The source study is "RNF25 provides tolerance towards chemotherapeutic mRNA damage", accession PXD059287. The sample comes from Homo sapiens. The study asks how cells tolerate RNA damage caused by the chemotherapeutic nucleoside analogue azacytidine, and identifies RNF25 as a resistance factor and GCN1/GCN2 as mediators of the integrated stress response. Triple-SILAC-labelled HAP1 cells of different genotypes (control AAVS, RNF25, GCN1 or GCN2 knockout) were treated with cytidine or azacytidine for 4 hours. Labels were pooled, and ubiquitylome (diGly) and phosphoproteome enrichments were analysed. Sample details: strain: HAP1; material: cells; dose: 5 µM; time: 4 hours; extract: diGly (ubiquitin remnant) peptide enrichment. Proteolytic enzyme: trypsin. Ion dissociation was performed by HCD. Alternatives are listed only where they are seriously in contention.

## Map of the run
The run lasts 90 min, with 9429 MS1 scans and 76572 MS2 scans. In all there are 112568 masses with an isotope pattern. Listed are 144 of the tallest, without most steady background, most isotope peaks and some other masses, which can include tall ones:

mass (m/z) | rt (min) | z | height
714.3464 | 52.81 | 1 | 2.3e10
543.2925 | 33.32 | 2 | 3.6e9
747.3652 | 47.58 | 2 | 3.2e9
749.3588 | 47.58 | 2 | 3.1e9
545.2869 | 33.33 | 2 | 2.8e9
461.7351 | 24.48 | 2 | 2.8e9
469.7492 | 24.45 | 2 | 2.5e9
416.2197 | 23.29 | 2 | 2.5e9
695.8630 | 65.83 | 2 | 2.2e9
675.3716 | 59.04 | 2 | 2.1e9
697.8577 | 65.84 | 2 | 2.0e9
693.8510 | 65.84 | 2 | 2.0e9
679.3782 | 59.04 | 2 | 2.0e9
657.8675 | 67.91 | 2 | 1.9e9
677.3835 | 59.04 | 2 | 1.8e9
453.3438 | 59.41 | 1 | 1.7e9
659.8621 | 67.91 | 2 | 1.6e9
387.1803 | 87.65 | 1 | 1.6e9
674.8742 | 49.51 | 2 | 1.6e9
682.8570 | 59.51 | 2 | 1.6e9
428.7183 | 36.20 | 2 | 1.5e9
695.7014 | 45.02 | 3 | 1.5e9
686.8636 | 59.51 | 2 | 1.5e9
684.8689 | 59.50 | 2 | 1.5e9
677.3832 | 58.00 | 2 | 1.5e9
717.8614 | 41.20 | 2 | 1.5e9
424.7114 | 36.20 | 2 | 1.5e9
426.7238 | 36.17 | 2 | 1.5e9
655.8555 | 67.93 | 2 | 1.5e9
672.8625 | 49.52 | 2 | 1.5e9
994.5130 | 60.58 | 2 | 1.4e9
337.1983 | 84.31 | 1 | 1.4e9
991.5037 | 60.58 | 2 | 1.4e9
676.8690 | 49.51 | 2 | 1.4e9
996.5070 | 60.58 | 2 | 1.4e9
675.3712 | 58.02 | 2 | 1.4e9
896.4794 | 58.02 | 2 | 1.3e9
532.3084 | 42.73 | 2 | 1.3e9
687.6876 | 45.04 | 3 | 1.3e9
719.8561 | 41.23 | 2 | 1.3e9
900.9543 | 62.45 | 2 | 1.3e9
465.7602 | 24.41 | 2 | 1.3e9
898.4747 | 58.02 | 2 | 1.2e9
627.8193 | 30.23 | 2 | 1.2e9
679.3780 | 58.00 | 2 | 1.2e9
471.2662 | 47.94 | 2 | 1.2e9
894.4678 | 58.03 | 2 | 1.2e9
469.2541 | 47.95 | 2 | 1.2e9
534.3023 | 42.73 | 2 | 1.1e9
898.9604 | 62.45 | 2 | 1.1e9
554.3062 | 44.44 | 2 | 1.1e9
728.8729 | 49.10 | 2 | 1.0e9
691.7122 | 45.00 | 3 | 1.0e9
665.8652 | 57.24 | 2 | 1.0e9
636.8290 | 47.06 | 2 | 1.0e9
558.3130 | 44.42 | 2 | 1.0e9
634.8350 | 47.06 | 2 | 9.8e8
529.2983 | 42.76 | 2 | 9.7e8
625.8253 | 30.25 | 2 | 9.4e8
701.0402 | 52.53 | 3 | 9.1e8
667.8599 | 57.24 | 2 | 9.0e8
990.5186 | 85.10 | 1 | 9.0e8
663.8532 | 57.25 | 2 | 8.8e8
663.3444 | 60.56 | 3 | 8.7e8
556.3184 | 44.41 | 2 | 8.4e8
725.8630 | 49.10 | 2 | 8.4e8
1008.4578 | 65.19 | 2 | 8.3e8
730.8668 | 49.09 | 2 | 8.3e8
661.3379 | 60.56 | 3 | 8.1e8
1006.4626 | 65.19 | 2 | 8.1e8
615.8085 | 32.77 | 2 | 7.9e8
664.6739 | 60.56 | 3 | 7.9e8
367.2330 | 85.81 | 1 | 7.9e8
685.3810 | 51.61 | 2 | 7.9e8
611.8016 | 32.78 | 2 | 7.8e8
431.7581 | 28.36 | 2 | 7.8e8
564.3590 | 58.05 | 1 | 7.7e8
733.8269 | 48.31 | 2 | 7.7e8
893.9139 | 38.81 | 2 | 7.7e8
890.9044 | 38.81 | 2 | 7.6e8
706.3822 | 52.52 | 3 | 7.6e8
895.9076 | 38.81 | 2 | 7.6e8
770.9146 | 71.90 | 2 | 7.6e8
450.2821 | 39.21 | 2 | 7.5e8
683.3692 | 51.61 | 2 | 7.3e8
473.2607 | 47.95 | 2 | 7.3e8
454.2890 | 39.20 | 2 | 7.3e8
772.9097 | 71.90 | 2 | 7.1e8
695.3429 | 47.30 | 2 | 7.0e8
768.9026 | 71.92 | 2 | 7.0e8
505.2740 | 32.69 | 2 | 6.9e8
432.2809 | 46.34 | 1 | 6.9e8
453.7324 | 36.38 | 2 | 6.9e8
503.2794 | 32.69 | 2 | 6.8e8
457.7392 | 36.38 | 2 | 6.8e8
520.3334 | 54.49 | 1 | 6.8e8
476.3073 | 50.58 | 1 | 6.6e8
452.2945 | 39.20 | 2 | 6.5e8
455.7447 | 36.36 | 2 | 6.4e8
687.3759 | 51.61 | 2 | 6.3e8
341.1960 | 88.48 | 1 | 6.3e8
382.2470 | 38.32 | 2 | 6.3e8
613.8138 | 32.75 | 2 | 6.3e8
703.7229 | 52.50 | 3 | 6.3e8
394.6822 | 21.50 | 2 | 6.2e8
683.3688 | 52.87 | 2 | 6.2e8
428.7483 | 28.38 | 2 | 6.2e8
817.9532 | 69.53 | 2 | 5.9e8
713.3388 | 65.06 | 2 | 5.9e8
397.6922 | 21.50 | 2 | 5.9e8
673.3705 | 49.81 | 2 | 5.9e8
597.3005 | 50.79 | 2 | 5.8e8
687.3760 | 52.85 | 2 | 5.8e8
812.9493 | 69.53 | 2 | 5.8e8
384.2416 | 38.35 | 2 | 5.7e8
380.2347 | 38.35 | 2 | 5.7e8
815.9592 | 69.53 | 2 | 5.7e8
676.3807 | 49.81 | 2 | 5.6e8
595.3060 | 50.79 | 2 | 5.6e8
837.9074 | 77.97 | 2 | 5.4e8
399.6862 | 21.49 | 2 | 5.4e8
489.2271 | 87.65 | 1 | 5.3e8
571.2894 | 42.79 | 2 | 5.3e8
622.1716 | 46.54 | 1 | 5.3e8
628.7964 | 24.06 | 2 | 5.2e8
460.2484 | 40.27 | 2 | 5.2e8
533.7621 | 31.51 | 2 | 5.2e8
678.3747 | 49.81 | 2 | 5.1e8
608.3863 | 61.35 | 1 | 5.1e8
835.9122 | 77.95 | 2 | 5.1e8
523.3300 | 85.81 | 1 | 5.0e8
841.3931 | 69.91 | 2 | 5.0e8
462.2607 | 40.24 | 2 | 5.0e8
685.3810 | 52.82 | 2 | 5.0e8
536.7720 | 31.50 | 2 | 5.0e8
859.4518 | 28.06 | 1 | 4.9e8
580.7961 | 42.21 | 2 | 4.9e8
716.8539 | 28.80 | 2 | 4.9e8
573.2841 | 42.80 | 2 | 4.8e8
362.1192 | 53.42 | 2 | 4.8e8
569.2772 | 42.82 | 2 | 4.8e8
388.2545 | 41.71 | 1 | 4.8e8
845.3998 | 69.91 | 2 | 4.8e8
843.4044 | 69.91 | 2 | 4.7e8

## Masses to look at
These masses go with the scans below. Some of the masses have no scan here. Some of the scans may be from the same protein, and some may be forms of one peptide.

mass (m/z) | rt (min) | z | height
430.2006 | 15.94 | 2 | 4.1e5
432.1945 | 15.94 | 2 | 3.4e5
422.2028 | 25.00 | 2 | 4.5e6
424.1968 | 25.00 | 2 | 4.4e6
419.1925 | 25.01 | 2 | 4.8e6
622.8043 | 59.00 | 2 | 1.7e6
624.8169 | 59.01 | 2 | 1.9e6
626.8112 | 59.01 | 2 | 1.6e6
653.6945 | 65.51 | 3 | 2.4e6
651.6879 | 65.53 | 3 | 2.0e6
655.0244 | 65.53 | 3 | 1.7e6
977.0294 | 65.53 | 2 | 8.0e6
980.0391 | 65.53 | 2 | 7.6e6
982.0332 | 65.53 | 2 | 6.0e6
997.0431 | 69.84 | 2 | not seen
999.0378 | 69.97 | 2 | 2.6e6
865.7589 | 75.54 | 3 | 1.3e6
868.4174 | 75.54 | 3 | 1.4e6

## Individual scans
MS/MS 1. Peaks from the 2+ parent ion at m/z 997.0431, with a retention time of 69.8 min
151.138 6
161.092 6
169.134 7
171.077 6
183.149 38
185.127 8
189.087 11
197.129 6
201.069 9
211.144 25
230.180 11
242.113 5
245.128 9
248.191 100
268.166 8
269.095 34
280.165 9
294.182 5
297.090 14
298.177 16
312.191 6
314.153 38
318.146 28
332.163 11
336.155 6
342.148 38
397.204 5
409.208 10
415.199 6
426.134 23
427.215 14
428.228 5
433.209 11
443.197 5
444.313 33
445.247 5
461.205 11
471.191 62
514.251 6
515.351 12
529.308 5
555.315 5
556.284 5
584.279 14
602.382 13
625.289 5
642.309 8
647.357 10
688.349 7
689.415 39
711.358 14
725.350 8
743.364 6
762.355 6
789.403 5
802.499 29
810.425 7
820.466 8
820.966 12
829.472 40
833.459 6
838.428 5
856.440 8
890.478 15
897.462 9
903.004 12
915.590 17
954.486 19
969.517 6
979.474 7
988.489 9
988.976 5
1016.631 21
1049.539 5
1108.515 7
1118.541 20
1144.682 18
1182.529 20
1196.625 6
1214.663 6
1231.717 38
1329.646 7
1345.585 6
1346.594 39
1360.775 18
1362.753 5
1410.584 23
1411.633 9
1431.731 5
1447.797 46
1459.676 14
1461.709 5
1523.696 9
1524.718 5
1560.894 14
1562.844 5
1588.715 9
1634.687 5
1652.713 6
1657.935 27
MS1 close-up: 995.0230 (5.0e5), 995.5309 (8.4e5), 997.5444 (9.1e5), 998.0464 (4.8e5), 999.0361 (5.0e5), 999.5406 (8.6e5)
Proposed peptide: TSFPLSESQTLLSSAPVPK[Label:2H(4)], confident
Source protein: GON-4-like protein (GON4L, Q3T8J9) (or a close relative)
Matched peaks: 151.14 y1, 161.09 a2, 169.13 PV-CO internal, 171.08 b2-H2O, 183.15 PL-CO internal, 189.09 b2, 197.13 PV internal, 211.14 PL internal, 230.18 y2-H2O, 245.13 FP internal, 248.19 y2, 268.17 APV internal, 280.17 PLS-H2O internal, 294.18 PVP internal, 298.18 PLS internal, 314.15 SFP-H2O internal, 318.15 b3-H2O, 332.16 SFP internal, 336.16 b3, 415.20 b4-H2O, 433.21 b4, 444.31 y4, 445.25 SFPL internal, 514.25 PLSES internal, 515.35 y5, 602.38 y6, 642.31 PLSESQ internal, 689.42 y7, 802.50 y8, 820.47 y16-H2O(2+), 820.97 y16-H2O(2+)+i, 829.47 y16(2+), 903.00 y17(2+), 915.59 y9, 1016.63 y10, 1144.68 y11, 1231.72 y12, 1360.78 y13, 1447.80 y14, 1461.71 b14-NH3, 1560.89 y15, 1657.94 y16

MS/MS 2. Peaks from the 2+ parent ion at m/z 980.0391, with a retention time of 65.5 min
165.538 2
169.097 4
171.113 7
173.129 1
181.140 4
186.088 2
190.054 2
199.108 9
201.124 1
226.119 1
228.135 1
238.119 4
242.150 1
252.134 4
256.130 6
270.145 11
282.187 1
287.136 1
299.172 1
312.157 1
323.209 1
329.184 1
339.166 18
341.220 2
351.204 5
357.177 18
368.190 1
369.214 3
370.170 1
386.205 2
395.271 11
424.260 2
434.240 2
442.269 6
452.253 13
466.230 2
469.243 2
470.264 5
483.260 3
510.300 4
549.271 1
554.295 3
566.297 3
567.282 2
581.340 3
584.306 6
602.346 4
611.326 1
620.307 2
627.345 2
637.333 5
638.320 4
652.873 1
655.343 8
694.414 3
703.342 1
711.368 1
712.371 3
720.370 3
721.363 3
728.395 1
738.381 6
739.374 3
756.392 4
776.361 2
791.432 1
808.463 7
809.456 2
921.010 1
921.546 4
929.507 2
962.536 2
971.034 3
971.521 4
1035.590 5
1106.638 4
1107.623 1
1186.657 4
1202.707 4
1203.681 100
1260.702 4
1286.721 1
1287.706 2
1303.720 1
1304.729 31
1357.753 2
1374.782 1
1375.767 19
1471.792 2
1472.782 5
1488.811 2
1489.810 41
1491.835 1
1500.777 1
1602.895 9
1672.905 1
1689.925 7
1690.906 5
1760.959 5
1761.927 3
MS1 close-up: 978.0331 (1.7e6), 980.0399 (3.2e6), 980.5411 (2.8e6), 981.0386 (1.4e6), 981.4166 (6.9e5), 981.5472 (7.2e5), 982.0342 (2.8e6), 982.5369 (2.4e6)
Proposed peptide: TPASINATPANINLADLTR[Label:13C(6)], confident
Source protein: Transcription elongation factor SPT6 (SUPT6H, Q7KZ85)
Matched peaks: 169.10 PA internal, 171.11 a2, 173.13 SI-CO internal, 181.14 y1, 186.09 NA internal, 199.11 b2, 201.12 SI internal, 228.14 IN internal, 238.12 PAS-H2O internal, 242.15 a3, 252.13 b3-H2O, 256.13 PAS internal, 270.15 b3, 282.19 y2, 287.14 NAT internal, 299.17 INA internal, 329.18 a4, 339.17 b4-H2O, 341.22 INL internal, 357.18 b4, 369.21 PASI internal, 386.21 ASIN internal, 395.27 y3, 442.27 a5, 452.25 b5-H2O, 470.26 b5, 483.26 PASIN internal, 510.30 y4, 554.30 PASINA internal, 566.30 b6-H2O, 567.28 b6-NH3, 581.34 y5, 584.31 b6, 602.35 y11(2+), 627.35 a7, 637.33 b7-H2O, 638.32 b7-NH3, 652.87 y12(2+), 655.34 b7, 694.41 y6, 728.40 a8, 738.38 b8-H2O, 756.39 b8, 791.43 y7-NH3, 808.46 y7, 921.55 y8, 929.51 y18(2+), 971.03 precursor-H2O(2+), 971.52 precursor-NH3(2+), 1035.59 y9, 1106.64 y10, 1186.66 y11-NH3, 1203.68 y11, 1286.72 y12-H2O, 1287.71 y12-NH3, 1304.73 y12, 1357.75 y13-H2O, 1375.77 y13, 1471.79 y14-H2O, 1472.78 y14-NH3, 1489.81 y14, 1602.90 y15, 1672.91 y16-NH3, 1689.93 y16, 1760.96 y17

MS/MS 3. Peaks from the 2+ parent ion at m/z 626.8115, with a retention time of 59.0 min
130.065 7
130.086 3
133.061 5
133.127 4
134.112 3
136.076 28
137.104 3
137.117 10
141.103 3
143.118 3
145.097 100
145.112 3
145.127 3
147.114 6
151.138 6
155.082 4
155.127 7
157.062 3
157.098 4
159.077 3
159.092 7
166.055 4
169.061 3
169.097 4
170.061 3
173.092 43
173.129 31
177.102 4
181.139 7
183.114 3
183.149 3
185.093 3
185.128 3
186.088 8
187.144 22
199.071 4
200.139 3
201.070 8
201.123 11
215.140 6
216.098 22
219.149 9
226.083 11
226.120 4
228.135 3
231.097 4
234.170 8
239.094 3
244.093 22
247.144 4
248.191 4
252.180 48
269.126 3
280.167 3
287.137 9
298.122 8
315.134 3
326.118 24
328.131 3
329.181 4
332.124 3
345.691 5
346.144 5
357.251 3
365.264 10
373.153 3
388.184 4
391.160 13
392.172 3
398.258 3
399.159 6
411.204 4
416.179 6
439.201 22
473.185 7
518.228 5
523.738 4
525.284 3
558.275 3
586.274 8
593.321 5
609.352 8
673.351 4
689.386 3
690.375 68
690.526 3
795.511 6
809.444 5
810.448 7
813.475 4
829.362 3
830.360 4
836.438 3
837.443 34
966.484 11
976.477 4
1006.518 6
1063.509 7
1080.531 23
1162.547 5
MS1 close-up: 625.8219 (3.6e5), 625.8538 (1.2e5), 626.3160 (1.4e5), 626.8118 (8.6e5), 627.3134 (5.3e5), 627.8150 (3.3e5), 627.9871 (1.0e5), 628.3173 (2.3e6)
Proposed peptide: TANEFPC[+125.0477]LPK[+8.0142], fairly confident
Source protein: GON-4-like protein (GON4L, Q3T8J9) (or a close relative)
Matched peaks: 137.12 y1-H2O, 145.10 a2, 155.08 b2-H2O, 155.13 y1, 173.09 b2, 186.09 AN internal, 216.10 NE-CO internal, 226.08 NE-H2O internal, 234.17 y2-H2O, 244.09 NE internal, 252.18 y2, 269.13 b3-H2O, 287.14 b3, 298.12 PC[+125.0477]-CO internal, 326.12 PC[+125.0477] internal, 345.69 y5(2+), 365.26 y3, 373.15 NEF-H2O internal, 388.18 a4, 391.16 NEF internal, 416.18 b4, 439.20 PC[+125.0477]L internal, 473.19 FPC[+125.0477] internal, 586.27 FPC[+125.0477]L internal, 593.32 y4, 673.35 y5-NH3, 690.38 y5, 837.44 y6, 966.48 y7, 1063.51 y8-NH3, 1080.53 y8

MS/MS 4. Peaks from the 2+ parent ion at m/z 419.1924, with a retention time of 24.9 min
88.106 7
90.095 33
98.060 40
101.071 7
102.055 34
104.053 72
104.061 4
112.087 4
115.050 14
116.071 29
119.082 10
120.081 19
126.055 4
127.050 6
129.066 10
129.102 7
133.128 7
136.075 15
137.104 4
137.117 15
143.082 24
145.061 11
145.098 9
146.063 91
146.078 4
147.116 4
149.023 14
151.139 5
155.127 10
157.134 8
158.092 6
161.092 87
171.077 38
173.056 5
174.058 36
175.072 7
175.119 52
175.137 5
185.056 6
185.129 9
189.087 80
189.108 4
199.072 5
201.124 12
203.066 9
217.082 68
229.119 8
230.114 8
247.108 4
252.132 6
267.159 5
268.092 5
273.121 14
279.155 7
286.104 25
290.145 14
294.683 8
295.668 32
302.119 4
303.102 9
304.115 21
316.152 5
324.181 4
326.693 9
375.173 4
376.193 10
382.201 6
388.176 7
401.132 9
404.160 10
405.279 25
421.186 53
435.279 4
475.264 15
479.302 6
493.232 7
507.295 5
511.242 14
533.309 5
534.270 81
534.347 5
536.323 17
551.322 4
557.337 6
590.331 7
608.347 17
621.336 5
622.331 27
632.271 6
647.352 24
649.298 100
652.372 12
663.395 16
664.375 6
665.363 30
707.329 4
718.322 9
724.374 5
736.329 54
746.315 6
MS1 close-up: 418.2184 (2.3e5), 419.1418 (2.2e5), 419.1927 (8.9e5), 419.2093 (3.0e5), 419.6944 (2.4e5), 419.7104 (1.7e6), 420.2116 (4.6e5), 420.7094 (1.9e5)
Proposed peptide: TSDLMDR, confident
Source protein: Transcription elongation factor SPT6 (SUPT6H, Q7KZ85)
Matched peaks: 104.05 imm. M, 112.09 imm. R-NH3, 158.09 y1-NH3, 161.09 a2, 171.08 b2-H2O, 175.07 SD-CO internal, 175.12 y1, 185.06 SD-H2O internal, 189.09 b2, 201.12 DL-CO internal, 203.07 SD internal, 229.12 DL internal, 273.12 y2-NH3, 286.10 b3-H2O, 290.15 y2, 304.12 b3, 316.15 SDL internal, 404.16 y3-NH3, 421.19 y3, 534.27 y4, 632.27 y5-NH3, 649.30 y5, 718.32 y6-H2O, 736.33 y6

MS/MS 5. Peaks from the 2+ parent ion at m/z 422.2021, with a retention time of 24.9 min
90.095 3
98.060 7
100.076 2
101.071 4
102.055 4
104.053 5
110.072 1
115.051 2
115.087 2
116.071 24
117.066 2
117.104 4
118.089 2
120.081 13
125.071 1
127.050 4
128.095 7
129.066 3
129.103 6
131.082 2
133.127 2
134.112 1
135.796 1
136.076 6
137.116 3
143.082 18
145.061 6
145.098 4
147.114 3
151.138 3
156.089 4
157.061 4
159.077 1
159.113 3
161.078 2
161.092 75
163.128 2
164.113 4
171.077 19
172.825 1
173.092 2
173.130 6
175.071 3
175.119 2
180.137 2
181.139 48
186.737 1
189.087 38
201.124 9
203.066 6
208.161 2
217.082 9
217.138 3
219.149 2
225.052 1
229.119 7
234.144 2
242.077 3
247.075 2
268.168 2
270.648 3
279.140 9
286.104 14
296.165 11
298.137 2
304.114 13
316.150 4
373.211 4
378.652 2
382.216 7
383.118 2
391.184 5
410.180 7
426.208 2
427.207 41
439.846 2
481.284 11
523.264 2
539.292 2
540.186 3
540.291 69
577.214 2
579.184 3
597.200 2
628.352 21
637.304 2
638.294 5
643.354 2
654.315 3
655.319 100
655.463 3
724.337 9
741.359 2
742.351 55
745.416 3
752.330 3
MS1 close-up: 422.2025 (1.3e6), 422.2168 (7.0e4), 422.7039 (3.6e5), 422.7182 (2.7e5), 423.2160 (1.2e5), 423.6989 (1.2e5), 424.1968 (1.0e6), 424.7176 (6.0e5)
Relative to scan 4, the neutral mass is about 6.02 Da heavier. The peaks in common include scan 4's b2 and b3. Moved by the same mass: scan 4's y1 to 181.14, y2 to 296.17, y3 to 427.21, y4 to 540.29, y5 to 655.32.
Proposed peptide: TSDLMDR[Label:13C(6)], confident
Source protein: Transcription elongation factor SPT6 (SUPT6H, Q7KZ85)
Matched peaks: 104.05 imm. M, 161.09 a2, 163.13 y1-H2O, 164.11 y1-NH3, 171.08 b2-H2O, 175.07 SD-CO internal, 181.14 y1, 189.09 b2, 201.12 DL-CO internal, 203.07 SD internal, 229.12 DL internal, 247.08 MD internal, 270.65 y4(2+), 279.14 y2-NH3, 286.10 b3-H2O, 296.17 y2, 304.11 b3, 316.15 SDL internal, 410.18 y3-NH3, 427.21 y3, 523.26 y4-NH3, 540.29 y4, 637.30 y5-H2O, 638.29 y5-NH3, 655.32 y5, 724.34 y6-H2O, 742.35 y6

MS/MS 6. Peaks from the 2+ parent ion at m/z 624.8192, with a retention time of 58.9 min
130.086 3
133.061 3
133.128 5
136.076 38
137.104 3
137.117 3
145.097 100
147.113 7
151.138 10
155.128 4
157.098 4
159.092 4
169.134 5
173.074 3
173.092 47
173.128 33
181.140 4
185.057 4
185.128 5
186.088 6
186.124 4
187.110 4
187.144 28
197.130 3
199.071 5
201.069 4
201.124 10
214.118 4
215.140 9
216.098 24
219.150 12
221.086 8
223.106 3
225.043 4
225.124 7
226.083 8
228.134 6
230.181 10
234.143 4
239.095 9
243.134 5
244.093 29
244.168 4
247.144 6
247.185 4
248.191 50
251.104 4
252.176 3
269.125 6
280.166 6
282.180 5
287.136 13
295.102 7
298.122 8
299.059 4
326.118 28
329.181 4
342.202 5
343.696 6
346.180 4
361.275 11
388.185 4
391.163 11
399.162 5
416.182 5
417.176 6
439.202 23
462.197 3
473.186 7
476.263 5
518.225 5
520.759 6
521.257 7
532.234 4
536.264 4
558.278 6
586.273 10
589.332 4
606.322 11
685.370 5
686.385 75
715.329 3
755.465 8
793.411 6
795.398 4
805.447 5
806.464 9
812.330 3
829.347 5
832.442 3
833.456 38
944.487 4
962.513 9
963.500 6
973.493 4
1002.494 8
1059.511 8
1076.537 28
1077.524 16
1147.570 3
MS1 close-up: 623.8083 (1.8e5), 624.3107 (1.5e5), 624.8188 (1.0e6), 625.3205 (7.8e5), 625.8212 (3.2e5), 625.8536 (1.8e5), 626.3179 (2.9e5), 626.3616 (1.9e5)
Against scan 3, the neutral mass is about 3.98 Da lighter. Shared peaks include scan 3's b2, b3 and b4. Moved by the same mass: that scan's y1 to 151.14, y2 to 248.19, y3 to 361.28, y4 to 589.33, y5 to 686.39.
Proposed peptide: TANEFPC[+125.0477]LPK[+4.0251], fairly confident
Source protein: GON-4-like protein (GON4L, Q3T8J9) (or a close relative)
Matched peaks: 133.13 y1-H2O, 145.10 a2, 151.14 y1, 173.09 b2, 230.18 y2-H2O, 248.19 y2, 269.13 b3-H2O, 287.14 b3, 343.70 y5(2+), 361.28 y3, 388.19 a4, 391.16 NEF internal, 416.18 b4, 439.20 PC[+125.0477]L internal, 462.20 ANEF internal, 473.19 FPC[+125.0477] internal, 586.27 FPC[+125.0477]L internal, 589.33 y4, 686.39 y5, 833.46 y6, 944.49 y7-H2O, 1059.51 y8-NH3, 1076.54 y8, 1147.57 y9

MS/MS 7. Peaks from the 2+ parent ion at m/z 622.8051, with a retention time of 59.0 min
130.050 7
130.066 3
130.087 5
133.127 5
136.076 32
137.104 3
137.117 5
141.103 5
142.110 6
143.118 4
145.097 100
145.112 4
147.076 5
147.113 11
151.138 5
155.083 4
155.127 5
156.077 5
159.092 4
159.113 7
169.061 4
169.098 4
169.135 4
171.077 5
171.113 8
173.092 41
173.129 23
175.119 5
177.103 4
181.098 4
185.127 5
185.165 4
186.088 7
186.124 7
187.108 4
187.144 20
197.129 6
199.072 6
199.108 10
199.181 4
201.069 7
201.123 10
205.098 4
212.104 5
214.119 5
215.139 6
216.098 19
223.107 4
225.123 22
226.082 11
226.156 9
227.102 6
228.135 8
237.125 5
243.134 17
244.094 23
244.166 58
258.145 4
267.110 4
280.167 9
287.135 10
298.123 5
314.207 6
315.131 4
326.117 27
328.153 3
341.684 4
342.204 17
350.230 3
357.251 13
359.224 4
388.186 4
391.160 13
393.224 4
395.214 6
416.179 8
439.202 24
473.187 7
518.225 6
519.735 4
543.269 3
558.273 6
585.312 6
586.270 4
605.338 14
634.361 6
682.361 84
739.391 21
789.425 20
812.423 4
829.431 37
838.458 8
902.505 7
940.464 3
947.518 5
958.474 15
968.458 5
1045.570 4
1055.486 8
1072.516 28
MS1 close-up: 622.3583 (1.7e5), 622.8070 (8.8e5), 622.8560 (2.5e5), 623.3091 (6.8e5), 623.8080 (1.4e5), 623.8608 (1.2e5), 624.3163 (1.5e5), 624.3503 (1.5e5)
Against scan 6, the neutral mass is about 4.03 Da lighter. The peaks in common include scan 6's b2, b3 and b4. Shifted by that mass: scan 6's y1 to 147.11, y2 to 244.17, y3 to 357.25, y4 to 585.31, y5 to 682.36.
Proposed peptide: TANEFPC[+125.0477]LPK, fairly confident
Source protein: GON-4-like protein (GON4L, Q3T8J9) (or a close relative)
Matched peaks: 130.09 y1-NH3, 145.10 a2, 147.11 y1, 155.08 b2-H2O, 173.09 b2, 226.16 y2-H2O, 244.17 y2, 287.14 b3, 315.13 ANE internal, 341.68 y5(2+), 357.25 y3, 388.19 a4, 391.16 NEF internal, 416.18 b4, 439.20 PC[+125.0477]L internal, 473.19 FPC[+125.0477] internal, 585.31 y4, 586.27 FPC[+125.0477]L internal, 682.36 y5, 829.43 y6, 940.46 y7-H2O, 958.47 y7, 1055.49 y8-NH3, 1072.52 y8

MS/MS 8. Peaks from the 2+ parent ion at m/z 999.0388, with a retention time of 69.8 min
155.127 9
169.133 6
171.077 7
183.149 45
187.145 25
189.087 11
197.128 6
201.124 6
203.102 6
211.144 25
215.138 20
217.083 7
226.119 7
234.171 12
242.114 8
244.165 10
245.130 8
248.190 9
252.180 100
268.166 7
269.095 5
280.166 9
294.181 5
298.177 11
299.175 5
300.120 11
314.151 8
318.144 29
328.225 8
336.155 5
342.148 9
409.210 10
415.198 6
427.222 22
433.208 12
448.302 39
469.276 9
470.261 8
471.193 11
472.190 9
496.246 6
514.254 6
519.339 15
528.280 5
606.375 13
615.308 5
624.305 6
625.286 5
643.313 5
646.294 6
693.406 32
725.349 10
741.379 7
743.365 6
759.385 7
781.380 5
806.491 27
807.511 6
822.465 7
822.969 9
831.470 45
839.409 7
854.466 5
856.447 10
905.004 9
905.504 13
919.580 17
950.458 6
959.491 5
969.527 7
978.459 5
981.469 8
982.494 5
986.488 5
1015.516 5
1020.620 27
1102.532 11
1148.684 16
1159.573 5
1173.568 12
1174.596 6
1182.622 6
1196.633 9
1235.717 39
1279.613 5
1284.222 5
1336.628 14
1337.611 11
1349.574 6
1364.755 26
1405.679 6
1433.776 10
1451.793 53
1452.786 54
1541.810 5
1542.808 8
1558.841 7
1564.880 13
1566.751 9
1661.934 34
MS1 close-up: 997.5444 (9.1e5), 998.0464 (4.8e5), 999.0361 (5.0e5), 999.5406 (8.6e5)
Compared with scan 1, this peptide measures about 3.99 Da heavier. Shared peaks include scan 1's b2, b3 and b4. Shifted by that mass: scan 1's y1 to 155.13, y2 to 252.18, y4 to 448.30, y5 to 519.34, y6 to 606.38.
Proposed peptide: TSFPLSESQTLLSSAPVPK[Label:13C(6)15N(2)], confident
Source protein: GON-4-like protein (GON4L, Q3T8J9) (or a close relative)
Matched peaks: 155.13 y1, 169.13 PV-CO internal, 171.08 b2-H2O, 183.15 PL-CO internal, 187.15 TL-CO internal, 189.09 b2, 197.13 PV internal, 201.12 LS internal, 211.14 PL internal, 215.14 TL internal, 217.08 SE internal, 234.17 y2-H2O, 245.13 FP internal, 252.18 y2, 268.17 APV internal, 280.17 PLS-H2O internal, 294.18 PVP internal, 298.18 PLS internal, 318.14 b3-H2O, 328.23 TLL internal, 336.16 b3, 415.20 b4-H2O, 427.22 PLSE internal, 433.21 b4, 448.30 y4, 514.25 PLSES internal, 519.34 y5, 528.28 b5-H2O, 606.38 y6, 615.31 b6-H2O, 693.41 y7, 806.49 y8, 822.47 y16-H2O(2+), 822.97 y16-NH3(2+), 831.47 y16(2+), 905.00 y17(2+), 905.50 y17(2+)+i, 919.58 y9, 1020.62 y10, 1148.68 y11, 1173.57 b11-H2O, 1235.72 y12, 1364.76 y13, 1433.78 y14-H2O, 1451.79 y14, 1452.79 y14+i, 1564.88 y15, 1661.93 y16

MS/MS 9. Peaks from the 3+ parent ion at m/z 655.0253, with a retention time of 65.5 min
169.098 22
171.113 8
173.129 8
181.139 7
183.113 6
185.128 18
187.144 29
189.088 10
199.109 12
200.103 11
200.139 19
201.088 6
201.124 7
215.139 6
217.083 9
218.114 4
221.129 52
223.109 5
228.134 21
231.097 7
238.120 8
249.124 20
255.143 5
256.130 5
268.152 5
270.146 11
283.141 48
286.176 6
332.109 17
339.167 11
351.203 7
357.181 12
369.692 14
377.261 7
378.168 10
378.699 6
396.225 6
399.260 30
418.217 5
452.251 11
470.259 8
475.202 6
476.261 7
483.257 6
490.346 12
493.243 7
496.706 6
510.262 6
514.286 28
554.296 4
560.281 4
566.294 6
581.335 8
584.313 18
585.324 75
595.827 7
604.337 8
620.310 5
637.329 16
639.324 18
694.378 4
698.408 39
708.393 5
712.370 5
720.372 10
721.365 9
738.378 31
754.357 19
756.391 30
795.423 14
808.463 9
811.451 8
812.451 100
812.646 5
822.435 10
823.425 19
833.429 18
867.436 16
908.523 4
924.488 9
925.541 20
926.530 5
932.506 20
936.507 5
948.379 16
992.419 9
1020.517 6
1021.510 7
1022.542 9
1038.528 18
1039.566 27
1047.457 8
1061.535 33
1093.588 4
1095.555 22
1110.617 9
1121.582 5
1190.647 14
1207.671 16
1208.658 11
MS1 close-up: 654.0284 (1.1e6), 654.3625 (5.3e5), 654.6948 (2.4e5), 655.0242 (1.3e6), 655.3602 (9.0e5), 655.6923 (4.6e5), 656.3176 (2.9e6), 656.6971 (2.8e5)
Compared with scan 2, the neutral mass is about 3.99 Da heavier. Recurring here: that scan's b2, b3, b4, b5, b6 and b8. Moved by the same mass: that scan's y1 to 185.13, y2 to 286.18, y3 to 399.26, y4 to 514.29, y5 to 585.32.
Proposed peptide: TPASINATPANINLADLTR[Label:13C(6)15N(4)], confident
Source protein: Transcription elongation factor SPT6 (SUPT6H, Q7KZ85)
Matched peaks: 169.10 PA internal, 171.11 a2, 173.13 SI-CO internal, 183.11 SI-H2O internal, 185.13 y1, 187.14 LT-CO internal, 199.11 b2, 200.14 IN-CO internal, 201.12 SI internal, 215.14 LT internal, 228.13 IN internal, 238.12 PAS-H2O internal, 256.13 PAS internal, 270.15 b3, 283.14 PAN internal, 286.18 y2, 339.17 b4-H2O, 357.18 b4, 396.23 PANI internal, 399.26 y3, 452.25 b5-H2O, 470.26 b5, 483.26 PASIN internal, 514.29 y4, 554.30 PASINA internal, 566.29 b6-H2O, 584.31 b6, 585.32 y5, 595.83 y11-NH3(2+), 604.34 y11(2+), 637.33 b7-H2O, 698.41 y6, 738.38 b8-H2O, 756.39 b8, 795.42 y7-NH3, 812.45 y7, 908.52 y8-NH3, 924.49 b10, 925.54 y8, 1020.52 b11-H2O, 1021.51 b11-NH3, 1022.54 y9-NH3, 1038.53 b11, 1039.57 y9, 1093.59 y10-NH3, 1110.62 y10, 1190.65 y11-NH3, 1207.67 y11

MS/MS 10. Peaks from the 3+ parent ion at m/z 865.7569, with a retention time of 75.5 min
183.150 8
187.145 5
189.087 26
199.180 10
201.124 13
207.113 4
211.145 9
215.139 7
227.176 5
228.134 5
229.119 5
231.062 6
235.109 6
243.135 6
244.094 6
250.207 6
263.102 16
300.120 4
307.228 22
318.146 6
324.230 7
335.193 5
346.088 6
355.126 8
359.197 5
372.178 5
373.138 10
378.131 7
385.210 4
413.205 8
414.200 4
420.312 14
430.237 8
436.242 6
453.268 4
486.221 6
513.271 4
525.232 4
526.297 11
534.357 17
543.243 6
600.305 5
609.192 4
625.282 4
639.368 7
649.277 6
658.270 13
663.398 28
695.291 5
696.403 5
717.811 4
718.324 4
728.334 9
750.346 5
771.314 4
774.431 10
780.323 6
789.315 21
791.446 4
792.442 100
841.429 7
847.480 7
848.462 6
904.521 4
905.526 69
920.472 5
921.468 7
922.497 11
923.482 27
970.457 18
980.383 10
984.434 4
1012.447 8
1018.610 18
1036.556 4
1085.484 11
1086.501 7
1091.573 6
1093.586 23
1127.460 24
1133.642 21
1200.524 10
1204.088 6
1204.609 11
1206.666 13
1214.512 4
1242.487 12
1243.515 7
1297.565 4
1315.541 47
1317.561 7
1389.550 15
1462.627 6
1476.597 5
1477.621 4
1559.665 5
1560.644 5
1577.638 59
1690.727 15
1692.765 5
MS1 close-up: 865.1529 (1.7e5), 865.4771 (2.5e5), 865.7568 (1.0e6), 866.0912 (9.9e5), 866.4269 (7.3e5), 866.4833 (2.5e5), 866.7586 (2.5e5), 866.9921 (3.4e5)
Proposed peptide: TSFDDR[Label:13C(6)]LEDDDFDLIEENLGVK[Label:2H(4)], fairly confident
Source protein: Transcription elongation factor SPT6 (SUPT6H, Q7KZ85)
Matched peaks: 189.09 b2, 199.18 LI-CO internal, 201.12 DL-CO internal, 207.11 SF-CO internal, 215.14 LE-CO internal, 227.18 LI internal, 228.13 NL internal, 229.12 DL internal, 231.06 DD internal, 235.11 SF internal, 243.14 LE internal, 244.09 EN internal, 250.21 y2, 263.10 FD internal, 307.23 y3, 318.15 b3-H2O, 346.09 DDD internal, 355.13 EEN-H2O internal, 372.18 IEE internal, 373.14 EEN internal, 378.13 FDD internal, 414.20 ENLG internal, 420.31 y4, 453.27 y8(2+), 486.22 IEEN internal, 534.36 y5, 543.24 b9(2+), 649.28 b11-H2O(2+), 658.27 b11(2+), 663.40 y6, 728.33 b6, 774.43 y7-H2O, 780.32 b13-H2O(2+), 789.32 b13(2+), 792.44 y7, 841.43 b7, 905.53 y8, 970.46 b8, 1018.61 y9, 1085.48 b9, 1133.64 y10, 1200.52 b10, 1204.09 y20(2+), 1315.54 b11, 1462.63 b12, 1577.64 b13, 1690.73 b14

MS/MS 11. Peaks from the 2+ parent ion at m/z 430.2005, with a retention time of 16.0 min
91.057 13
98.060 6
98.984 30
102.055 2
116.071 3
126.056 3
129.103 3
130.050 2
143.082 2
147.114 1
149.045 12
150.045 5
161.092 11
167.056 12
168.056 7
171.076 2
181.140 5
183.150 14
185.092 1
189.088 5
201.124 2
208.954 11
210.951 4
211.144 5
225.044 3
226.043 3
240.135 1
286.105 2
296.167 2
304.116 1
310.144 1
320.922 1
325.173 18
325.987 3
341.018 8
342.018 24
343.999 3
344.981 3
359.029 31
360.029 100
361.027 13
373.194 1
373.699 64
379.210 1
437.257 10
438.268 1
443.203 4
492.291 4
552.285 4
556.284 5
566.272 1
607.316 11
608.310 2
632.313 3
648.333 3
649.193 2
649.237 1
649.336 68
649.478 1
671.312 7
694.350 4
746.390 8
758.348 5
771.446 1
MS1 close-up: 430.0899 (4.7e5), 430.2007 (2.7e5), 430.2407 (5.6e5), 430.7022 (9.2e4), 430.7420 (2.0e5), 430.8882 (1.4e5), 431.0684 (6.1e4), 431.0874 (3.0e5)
Relative to scan 5, this peptide measures about 16.00 Da heavier. Recurring here: scan 5's b2, b3, y1 and y2. Shifted by that mass: scan 5's y3 to 443.20, y4 to 556.28, y5 to 671.31, y6 to 758.35.
Proposed peptide: TSDLM[Oxidation]DR[Label:13C(6)], fairly confident
Source protein: Transcription elongation factor SPT6 (SUPT6H, Q7KZ85)
Matched peaks: 161.09 a2, 171.08 b2-H2O, 181.14 y1, 189.09 b2, 286.11 b3-H2O, 296.17 y2, 304.12 b3, 443.20 y3, 492.29 y4-CH4SO, 556.28 y4, 607.32 y5-CH4SO, 671.31 y5, 694.35 y6-CH4SO, 758.35 y6

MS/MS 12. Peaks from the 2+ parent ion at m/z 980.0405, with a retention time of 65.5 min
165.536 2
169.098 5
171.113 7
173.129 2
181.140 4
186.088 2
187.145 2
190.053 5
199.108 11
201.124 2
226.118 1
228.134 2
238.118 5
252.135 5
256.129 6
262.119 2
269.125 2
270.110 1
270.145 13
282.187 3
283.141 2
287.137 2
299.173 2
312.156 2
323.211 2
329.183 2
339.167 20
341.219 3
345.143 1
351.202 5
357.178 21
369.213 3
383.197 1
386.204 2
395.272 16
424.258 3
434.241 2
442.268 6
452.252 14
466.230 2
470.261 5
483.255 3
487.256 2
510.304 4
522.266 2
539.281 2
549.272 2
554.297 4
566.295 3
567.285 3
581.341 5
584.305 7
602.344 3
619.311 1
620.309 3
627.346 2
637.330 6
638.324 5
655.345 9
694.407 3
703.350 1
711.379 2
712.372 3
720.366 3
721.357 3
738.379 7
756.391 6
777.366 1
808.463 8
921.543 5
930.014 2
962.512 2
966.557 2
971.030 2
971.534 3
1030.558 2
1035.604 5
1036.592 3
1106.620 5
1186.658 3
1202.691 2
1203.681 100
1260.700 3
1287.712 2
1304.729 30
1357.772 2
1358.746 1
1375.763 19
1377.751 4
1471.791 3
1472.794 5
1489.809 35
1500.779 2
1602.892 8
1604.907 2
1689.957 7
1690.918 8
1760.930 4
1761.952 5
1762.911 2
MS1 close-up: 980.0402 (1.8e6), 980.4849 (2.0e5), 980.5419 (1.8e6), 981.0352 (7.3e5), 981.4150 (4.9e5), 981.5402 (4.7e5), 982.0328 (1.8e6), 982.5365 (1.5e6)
Same precursor as scan 2 and at about the same time. The peaks in common include scan 2's y8, y10, y11, y11(2+), y12, y13, y14 and y15.
Proposed peptide: TPASINATPANINLADLTR[Label:13C(6)], confident
Source protein: Transcription elongation factor SPT6 (SUPT6H, Q7KZ85)
Matched peaks: 169.10 PA internal, 171.11 a2, 173.13 SI-CO internal, 181.14 y1, 186.09 NA internal, 199.11 b2, 201.12 SI internal, 228.13 IN internal, 238.12 PAS-H2O internal, 252.14 b3-H2O, 256.13 PAS internal, 269.13 NAT-H2O internal, 270.15 b3, 282.19 y2, 283.14 PAN internal, 287.14 NAT internal, 299.17 INA internal, 329.18 a4, 339.17 b4-H2O, 341.22 INL internal, 357.18 b4, 369.21 PASI internal, 386.20 ASIN internal, 395.27 y3, 442.27 a5, 452.25 b5-H2O, 470.26 b5, 483.26 PASIN internal, 554.30 PASINA internal, 566.30 b6-H2O, 581.34 y5, 584.31 b6, 602.34 y11(2+), 627.35 a7, 637.33 b7-H2O, 655.35 b7, 738.38 b8-H2O, 756.39 b8, 808.46 y7, 921.54 y8, 971.03 precursor-H2O(2+), 971.53 precursor-H2O(2+)+i, 1106.62 y10, 1186.66 y11-NH3, 1203.68 y11, 1287.71 y12-NH3, 1304.73 y12, 1358.75 y13-NH3, 1375.76 y13, 1471.79 y14-H2O, 1472.79 y14-NH3, 1489.81 y14, 1602.89 y15

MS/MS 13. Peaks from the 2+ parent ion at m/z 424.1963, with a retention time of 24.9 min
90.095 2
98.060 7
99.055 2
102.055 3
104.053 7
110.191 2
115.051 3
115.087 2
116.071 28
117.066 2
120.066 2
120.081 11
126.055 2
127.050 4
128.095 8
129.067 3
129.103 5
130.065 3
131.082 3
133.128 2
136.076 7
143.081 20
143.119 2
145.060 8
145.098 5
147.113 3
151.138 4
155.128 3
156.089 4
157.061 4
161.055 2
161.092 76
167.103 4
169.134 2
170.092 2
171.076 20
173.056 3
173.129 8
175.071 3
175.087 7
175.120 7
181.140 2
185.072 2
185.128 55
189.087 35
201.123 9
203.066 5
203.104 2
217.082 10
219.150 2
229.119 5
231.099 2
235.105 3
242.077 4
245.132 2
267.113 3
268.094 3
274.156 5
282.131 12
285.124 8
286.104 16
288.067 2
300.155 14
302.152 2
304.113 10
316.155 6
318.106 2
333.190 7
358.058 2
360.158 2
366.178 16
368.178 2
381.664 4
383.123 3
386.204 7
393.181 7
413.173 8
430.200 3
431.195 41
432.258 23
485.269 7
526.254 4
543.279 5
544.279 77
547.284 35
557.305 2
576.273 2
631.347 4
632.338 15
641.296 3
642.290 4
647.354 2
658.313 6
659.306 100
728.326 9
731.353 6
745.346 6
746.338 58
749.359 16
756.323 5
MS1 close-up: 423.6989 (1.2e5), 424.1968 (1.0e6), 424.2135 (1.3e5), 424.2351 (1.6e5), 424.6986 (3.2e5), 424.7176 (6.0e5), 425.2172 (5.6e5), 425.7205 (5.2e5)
Compared with scan 4, this peptide measures about 10.01 Da heavier. The peaks in common include that scan's b2 and b3. Shifted by that mass: scan 4's y1 to 185.13, y2 to 300.16, y3 to 431.20, y4 to 544.28, y5 to 659.31.
Proposed peptide: TSDLMDR[Label:13C(6)15N(4)], confident
Source protein: Transcription elongation factor SPT6 (SUPT6H, Q7KZ85)
Matched peaks: 104.05 imm. M, 161.09 a2, 171.08 b2-H2O, 175.07 SD-CO internal, 185.13 y1, 189.09 b2, 201.12 DL-CO internal, 203.07 SD internal, 229.12 DL internal, 245.13 LM internal, 286.10 b3-H2O, 300.16 y2, 304.11 b3, 360.16 DLM internal, 431.20 y3, 544.28 y4, 641.30 y5-H2O, 659.31 y5, 728.33 y6-H2O, 746.34 y6

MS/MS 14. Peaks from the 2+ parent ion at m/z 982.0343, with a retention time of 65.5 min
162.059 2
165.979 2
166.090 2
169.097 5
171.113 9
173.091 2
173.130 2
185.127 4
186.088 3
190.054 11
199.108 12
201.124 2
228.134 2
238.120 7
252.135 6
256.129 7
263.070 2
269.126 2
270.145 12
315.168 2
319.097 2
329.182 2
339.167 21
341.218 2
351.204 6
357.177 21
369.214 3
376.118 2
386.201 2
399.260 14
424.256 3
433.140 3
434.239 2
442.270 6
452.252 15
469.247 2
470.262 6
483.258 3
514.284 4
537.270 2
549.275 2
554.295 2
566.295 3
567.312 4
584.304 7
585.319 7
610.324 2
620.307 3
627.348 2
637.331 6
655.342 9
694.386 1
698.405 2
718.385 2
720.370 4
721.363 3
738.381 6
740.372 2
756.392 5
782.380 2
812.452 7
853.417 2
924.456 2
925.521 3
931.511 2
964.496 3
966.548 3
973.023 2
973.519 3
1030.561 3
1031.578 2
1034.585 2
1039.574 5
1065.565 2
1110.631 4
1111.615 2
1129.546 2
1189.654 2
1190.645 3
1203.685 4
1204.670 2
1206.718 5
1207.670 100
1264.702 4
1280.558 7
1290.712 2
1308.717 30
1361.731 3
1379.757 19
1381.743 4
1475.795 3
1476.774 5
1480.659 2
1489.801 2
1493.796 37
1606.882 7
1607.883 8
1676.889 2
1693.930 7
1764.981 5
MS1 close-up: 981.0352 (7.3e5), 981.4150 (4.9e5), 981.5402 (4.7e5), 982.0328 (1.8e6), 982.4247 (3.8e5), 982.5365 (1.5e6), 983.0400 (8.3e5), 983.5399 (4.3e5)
The same neutral mass as scan 9, in a different charge state and at about the same time. Recurring here: scan 9's y1, y3, y4, y5, y6, y7, y9 and y11.
Proposed peptide: TPASINATPANINLADLTR[Label:13C(6)15N(4)], confident
Source protein: Transcription elongation factor SPT6 (SUPT6H, Q7KZ85)
Matched peaks: 169.10 PA internal, 171.11 a2, 173.09 AT internal, 173.13 SI-CO internal, 185.13 y1, 186.09 NA internal, 199.11 b2, 201.12 SI internal, 228.13 IN internal, 238.12 PAS-H2O internal, 252.14 b3-H2O, 256.13 PAS internal, 270.15 b3, 315.17 SIN internal, 329.18 a4, 339.17 b4-H2O, 341.22 INL internal, 357.18 b4, 369.21 PASI internal, 386.20 ASIN internal, 399.26 y3, 442.27 a5, 452.25 b5-H2O, 470.26 b5, 483.26 PASIN internal, 514.28 y4, 554.30 PASINA internal, 566.30 b6-H2O, 567.31 y5-H2O, 584.30 b6, 585.32 y5, 627.35 a7, 637.33 b7-H2O, 655.34 b7, 698.41 y6, 738.38 b8-H2O, 756.39 b8, 812.45 y7, 931.51 y18(2+), 973.02 precursor-H2O(2+), 973.52 precursor-NH3(2+), 1039.57 y9, 1189.65 y11-H2O, 1190.65 y11-NH3, 1207.67 y11, 1290.71 y12-H2O, 1308.72 y12, 1379.76 y13, 1475.80 y14-H2O, 1476.77 y14-NH3, 1493.80 y14, 1606.88 y15, 1607.88 y15+i, 1676.89 y16-NH3, 1693.93 y16

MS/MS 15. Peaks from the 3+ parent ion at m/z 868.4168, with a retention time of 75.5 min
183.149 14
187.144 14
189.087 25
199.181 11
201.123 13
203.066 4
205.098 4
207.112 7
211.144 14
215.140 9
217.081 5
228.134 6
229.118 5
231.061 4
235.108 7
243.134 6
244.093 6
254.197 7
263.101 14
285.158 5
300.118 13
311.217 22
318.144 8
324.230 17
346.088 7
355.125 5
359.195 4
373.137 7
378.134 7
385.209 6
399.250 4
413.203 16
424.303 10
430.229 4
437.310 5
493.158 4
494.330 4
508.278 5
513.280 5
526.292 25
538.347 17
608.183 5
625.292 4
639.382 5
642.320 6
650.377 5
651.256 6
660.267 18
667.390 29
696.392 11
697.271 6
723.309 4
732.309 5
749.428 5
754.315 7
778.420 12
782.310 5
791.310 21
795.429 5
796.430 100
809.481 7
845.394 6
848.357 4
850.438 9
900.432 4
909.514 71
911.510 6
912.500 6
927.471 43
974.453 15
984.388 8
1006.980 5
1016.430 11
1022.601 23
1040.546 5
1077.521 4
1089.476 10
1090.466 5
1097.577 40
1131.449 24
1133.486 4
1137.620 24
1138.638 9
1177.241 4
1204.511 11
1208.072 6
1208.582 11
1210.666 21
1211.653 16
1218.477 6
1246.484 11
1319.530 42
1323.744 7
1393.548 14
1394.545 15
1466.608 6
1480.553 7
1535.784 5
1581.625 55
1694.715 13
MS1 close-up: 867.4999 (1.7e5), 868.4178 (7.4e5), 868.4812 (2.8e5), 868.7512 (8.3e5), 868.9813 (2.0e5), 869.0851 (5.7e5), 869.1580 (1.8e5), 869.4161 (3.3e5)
Proposed peptide: TSFDDR[Label:13C(6)15N(4)]LEDDDFDLIEENLGVK[Label:13C(6)15N(2)], fairly confident
Source protein: Transcription elongation factor SPT6 (SUPT6H, Q7KZ85)
Matched peaks: 189.09 b2, 201.12 DL-CO internal, 203.07 DD-CO internal, 207.11 SF-CO internal, 215.14 LE-CO internal, 228.13 NL internal, 229.12 DL internal, 231.06 DD internal, 235.11 SF internal, 243.13 LE internal, 244.09 EN internal, 254.20 y2, 263.10 FD internal, 285.16 NLG internal, 311.22 y3, 318.14 b3-H2O, 346.09 DDD internal, 355.13 EEN-H2O internal, 373.14 EEN internal, 378.13 FDD internal, 424.30 y4, 493.16 DDDF internal, 538.35 y5, 651.26 b11-H2O(2+), 660.27 b11(2+), 667.39 y6, 732.31 b6, 778.42 y7-H2O, 782.31 b13-H2O(2+), 791.31 b13(2+), 796.43 y7, 845.39 b7, 909.51 y8, 974.45 b8, 1022.60 y9, 1089.48 b9, 1090.47 b18(2+), 1137.62 y10, 1204.51 b10, 1208.07 y20(2+), 1208.58 y20(2+)+i, 1319.53 b11, 1466.61 b12, 1581.63 b13, 1694.72 b14

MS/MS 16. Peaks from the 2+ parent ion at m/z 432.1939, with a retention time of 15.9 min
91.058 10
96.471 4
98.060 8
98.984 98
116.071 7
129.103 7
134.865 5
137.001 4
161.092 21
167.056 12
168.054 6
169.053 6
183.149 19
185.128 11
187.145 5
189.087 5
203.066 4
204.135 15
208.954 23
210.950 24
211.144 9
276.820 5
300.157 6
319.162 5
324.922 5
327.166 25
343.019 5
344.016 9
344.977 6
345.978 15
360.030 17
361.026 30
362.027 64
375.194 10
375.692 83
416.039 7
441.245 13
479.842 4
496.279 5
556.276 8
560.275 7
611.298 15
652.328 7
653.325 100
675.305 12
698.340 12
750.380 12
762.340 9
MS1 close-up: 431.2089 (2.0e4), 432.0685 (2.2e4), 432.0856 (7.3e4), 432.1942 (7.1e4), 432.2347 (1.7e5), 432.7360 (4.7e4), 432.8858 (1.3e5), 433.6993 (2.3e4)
Against scan 13, this peptide measures about 16.00 Da heavier. Recurring here: that scan's b2, y1 and y2. Moved by the same mass: scan 13's y4 to 560.28, y5 to 675.31, y6 to 762.34.
Proposed peptide: TSDLM[Oxidation]DR[Label:13C(6)15N(4)], fairly confident
Source protein: Transcription elongation factor SPT6 (SUPT6H, Q7KZ85)
Matched peaks: 161.09 a2, 185.13 y1, 189.09 b2, 300.16 y2, 496.28 y4-CH4SO, 560.28 y4, 675.31 y5, 698.34 y6-CH4SO, 762.34 y6

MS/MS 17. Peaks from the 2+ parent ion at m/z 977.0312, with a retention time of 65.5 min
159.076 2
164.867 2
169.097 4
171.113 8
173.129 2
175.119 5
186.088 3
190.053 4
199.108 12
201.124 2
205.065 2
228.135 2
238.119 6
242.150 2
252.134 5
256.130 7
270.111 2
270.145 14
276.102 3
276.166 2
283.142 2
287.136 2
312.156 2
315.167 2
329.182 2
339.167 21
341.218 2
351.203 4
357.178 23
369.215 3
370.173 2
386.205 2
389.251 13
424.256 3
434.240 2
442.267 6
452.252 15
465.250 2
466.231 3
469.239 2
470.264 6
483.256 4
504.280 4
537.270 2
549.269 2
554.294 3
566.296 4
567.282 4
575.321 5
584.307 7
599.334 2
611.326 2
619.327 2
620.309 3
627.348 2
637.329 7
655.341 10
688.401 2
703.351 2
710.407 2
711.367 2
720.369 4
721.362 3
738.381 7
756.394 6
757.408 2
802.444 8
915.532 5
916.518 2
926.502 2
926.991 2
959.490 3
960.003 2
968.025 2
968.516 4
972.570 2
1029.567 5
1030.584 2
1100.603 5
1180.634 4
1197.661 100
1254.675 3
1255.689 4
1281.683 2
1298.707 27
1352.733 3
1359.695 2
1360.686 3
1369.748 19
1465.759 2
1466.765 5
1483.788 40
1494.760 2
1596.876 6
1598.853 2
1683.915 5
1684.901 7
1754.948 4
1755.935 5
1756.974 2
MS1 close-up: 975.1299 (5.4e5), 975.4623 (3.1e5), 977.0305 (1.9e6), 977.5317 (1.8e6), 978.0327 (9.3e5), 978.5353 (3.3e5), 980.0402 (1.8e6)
Compared with scan 2, this peptide measures about 6.02 Da lighter. The peaks in common include scan 2's b2, b3, b4, b5, b6, b7 and b8. Moved by the same mass: scan 2's y1 to 175.12, y2 to 276.17, y3 to 389.25, y4 to 504.28, y5 to 575.32.
Proposed peptide: TPASINATPANINLADLTR, confident
Source protein: Transcription elongation factor SPT6 (SUPT6H, Q7KZ85)
Matched peaks: 159.08 AS internal, 169.10 PA internal, 171.11 a2, 173.13 SI-CO internal, 175.12 y1, 186.09 NA internal, 199.11 b2, 201.12 SI internal, 228.14 IN internal, 238.12 PAS-H2O internal, 242.15 a3, 252.13 b3-H2O, 256.13 PAS internal, 270.15 b3, 276.17 y2, 283.14 PAN internal, 287.14 NAT internal, 315.17 SIN internal, 329.18 a4, 339.17 b4-H2O, 341.22 INL internal, 357.18 b4, 369.22 PASI internal, 386.21 ASIN internal, 389.25 y3, 442.27 a5, 452.25 b5-H2O, 470.26 b5, 483.26 PASIN internal, 504.28 y4, 554.29 PASINA internal, 566.30 b6-H2O, 567.28 b6-NH3, 575.32 y5, 584.31 b6, 599.33 y11(2+), 627.35 a7, 637.33 b7-H2O, 655.34 b7, 688.40 y6, 738.38 b8-H2O, 756.39 b8, 802.44 y7, 915.53 y8, 926.50 y18(2+), 968.03 precursor-H2O(2+), 968.52 precursor-NH3(2+), 1029.57 y9, 1100.60 y10, 1180.63 y11-NH3, 1197.66 y11, 1281.68 y12-NH3, 1298.71 y12, 1352.73 y13-NH3, 1369.75 y13, 1466.77 y14-NH3, 1483.79 y14, 1596.88 y15, 1683.92 y16, 1754.95 y17

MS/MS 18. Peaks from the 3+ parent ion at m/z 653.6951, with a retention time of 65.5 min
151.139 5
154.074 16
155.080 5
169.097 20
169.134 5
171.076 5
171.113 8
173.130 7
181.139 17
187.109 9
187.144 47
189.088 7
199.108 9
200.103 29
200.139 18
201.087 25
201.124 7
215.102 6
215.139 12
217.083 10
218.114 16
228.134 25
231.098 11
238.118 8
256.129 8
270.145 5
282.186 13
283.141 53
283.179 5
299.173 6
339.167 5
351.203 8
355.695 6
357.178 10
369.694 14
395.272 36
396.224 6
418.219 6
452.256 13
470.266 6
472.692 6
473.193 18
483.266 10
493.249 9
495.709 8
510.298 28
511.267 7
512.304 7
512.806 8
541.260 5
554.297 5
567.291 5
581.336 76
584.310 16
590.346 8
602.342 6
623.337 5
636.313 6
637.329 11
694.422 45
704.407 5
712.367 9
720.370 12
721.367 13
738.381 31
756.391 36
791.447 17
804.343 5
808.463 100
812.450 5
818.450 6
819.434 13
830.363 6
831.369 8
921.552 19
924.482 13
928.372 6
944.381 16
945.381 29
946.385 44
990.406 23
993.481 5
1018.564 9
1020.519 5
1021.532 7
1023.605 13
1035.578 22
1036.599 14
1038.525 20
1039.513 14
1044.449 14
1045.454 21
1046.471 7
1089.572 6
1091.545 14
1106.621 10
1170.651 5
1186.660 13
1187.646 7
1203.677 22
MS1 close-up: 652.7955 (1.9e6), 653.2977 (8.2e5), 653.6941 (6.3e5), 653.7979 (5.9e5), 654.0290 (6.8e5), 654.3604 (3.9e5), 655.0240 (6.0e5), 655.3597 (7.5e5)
The same neutral mass as scan 2, at another charge and at about the same time. The peaks in common include that scan's y5, y6, y7, y8, y9, y10, y11 and y11(2+).
Proposed peptide: TPASINATPANINLADLTR[Label:13C(6)], confident
Source protein: Transcription elongation factor SPT6 (SUPT6H, Q7KZ85)
Matched peaks: 169.10 PA internal, 171.11 a2, 173.13 SI-CO internal, 181.14 y1, 187.14 LT-CO internal, 199.11 b2, 200.14 IN-CO internal, 201.12 SI internal, 215.14 LT internal, 228.13 IN internal, 238.12 PAS-H2O internal, 256.13 PAS internal, 270.15 b3, 282.19 y2, 283.14 PAN internal, 299.17 INA internal, 339.17 b4-H2O, 357.18 b4, 395.27 y3, 396.22 y7-NH3(2+), 452.26 b5-H2O, 470.27 b5, 510.30 y4, 554.30 PASINA internal, 581.34 y5, 584.31 b6, 602.34 y11(2+), 637.33 b7-H2O, 694.42 y6, 738.38 b8-H2O, 756.39 b8, 791.45 y7-NH3, 808.46 y7, 921.55 y8, 924.48 b10, 1018.56 y9-NH3, 1020.52 b11-H2O, 1035.58 y9, 1038.53 b11, 1106.62 y10, 1186.66 y11-NH3, 1203.68 y11

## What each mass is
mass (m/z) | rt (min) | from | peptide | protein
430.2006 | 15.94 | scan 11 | TSDLM[Oxidation]DR[Label:13C(6)] | SUPT6H
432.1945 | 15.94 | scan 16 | TSDLM[Oxidation]DR[Label:13C(6)15N(4)] | SUPT6H
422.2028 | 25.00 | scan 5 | TSDLMDR[Label:13C(6)] | SUPT6H
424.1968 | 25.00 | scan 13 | TSDLMDR[Label:13C(6)15N(4)] | SUPT6H
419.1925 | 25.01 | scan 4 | TSDLMDR | SUPT6H
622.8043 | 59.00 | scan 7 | TANEFPC[+125.0477]LPK | GON4L (or a close relative)
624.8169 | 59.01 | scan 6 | TANEFPC[+125.0477]LPK[+4.0251] | GON4L (or a close relative)
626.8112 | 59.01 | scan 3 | TANEFPC[+125.0477]LPK[+8.0142] | GON4L (or a close relative)
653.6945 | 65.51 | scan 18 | TPASINATPANINLADLTR[Label:13C(6)] | SUPT6H
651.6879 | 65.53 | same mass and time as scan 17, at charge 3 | TPASINATPANINLADLTR | SUPT6H
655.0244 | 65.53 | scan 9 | TPASINATPANINLADLTR[Label:13C(6)15N(4)] | SUPT6H
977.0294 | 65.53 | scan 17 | TPASINATPANINLADLTR | SUPT6H
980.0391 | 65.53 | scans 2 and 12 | TPASINATPANINLADLTR[Label:13C(6)] | SUPT6H
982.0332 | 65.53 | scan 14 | TPASINATPANINLADLTR[Label:13C(6)15N(4)] | SUPT6H
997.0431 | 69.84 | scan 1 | TSFPLSESQTLLSSAPVPK[Label:2H(4)] | GON4L (or a close relative)
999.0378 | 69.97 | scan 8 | TSFPLSESQTLLSSAPVPK[Label:13C(6)15N(2)] | GON4L (or a close relative)
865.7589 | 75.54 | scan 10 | TSFDDR[Label:13C(6)]LEDDDFDLIEENLGVK[Label:2H(4)] | SUPT6H
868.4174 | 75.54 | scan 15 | TSFDDR[Label:13C(6)15N(4)]LEDDDFDLIEENLGVK[Label:13C(6)15N(2)] | SUPT6H

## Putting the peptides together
- Scans 1, 3, 6, 7 and 8: 2 peptides of GON-4-like protein (GON4L, Q3T8J9). These scans cover residues 783-792 and 1081-1099 of its 2241 residues. Each could also come from a close relative.
- Scans 2, 4, 5, 9, 10, 11, 12, 13, 14, 15, 16, 17 and 18: 3 peptides of Transcription elongation factor SPT6 (SUPT6H, Q7KZ85). These scans cover residues 90-111, 1283-1289 and 1532-1550 of its 1726 residues.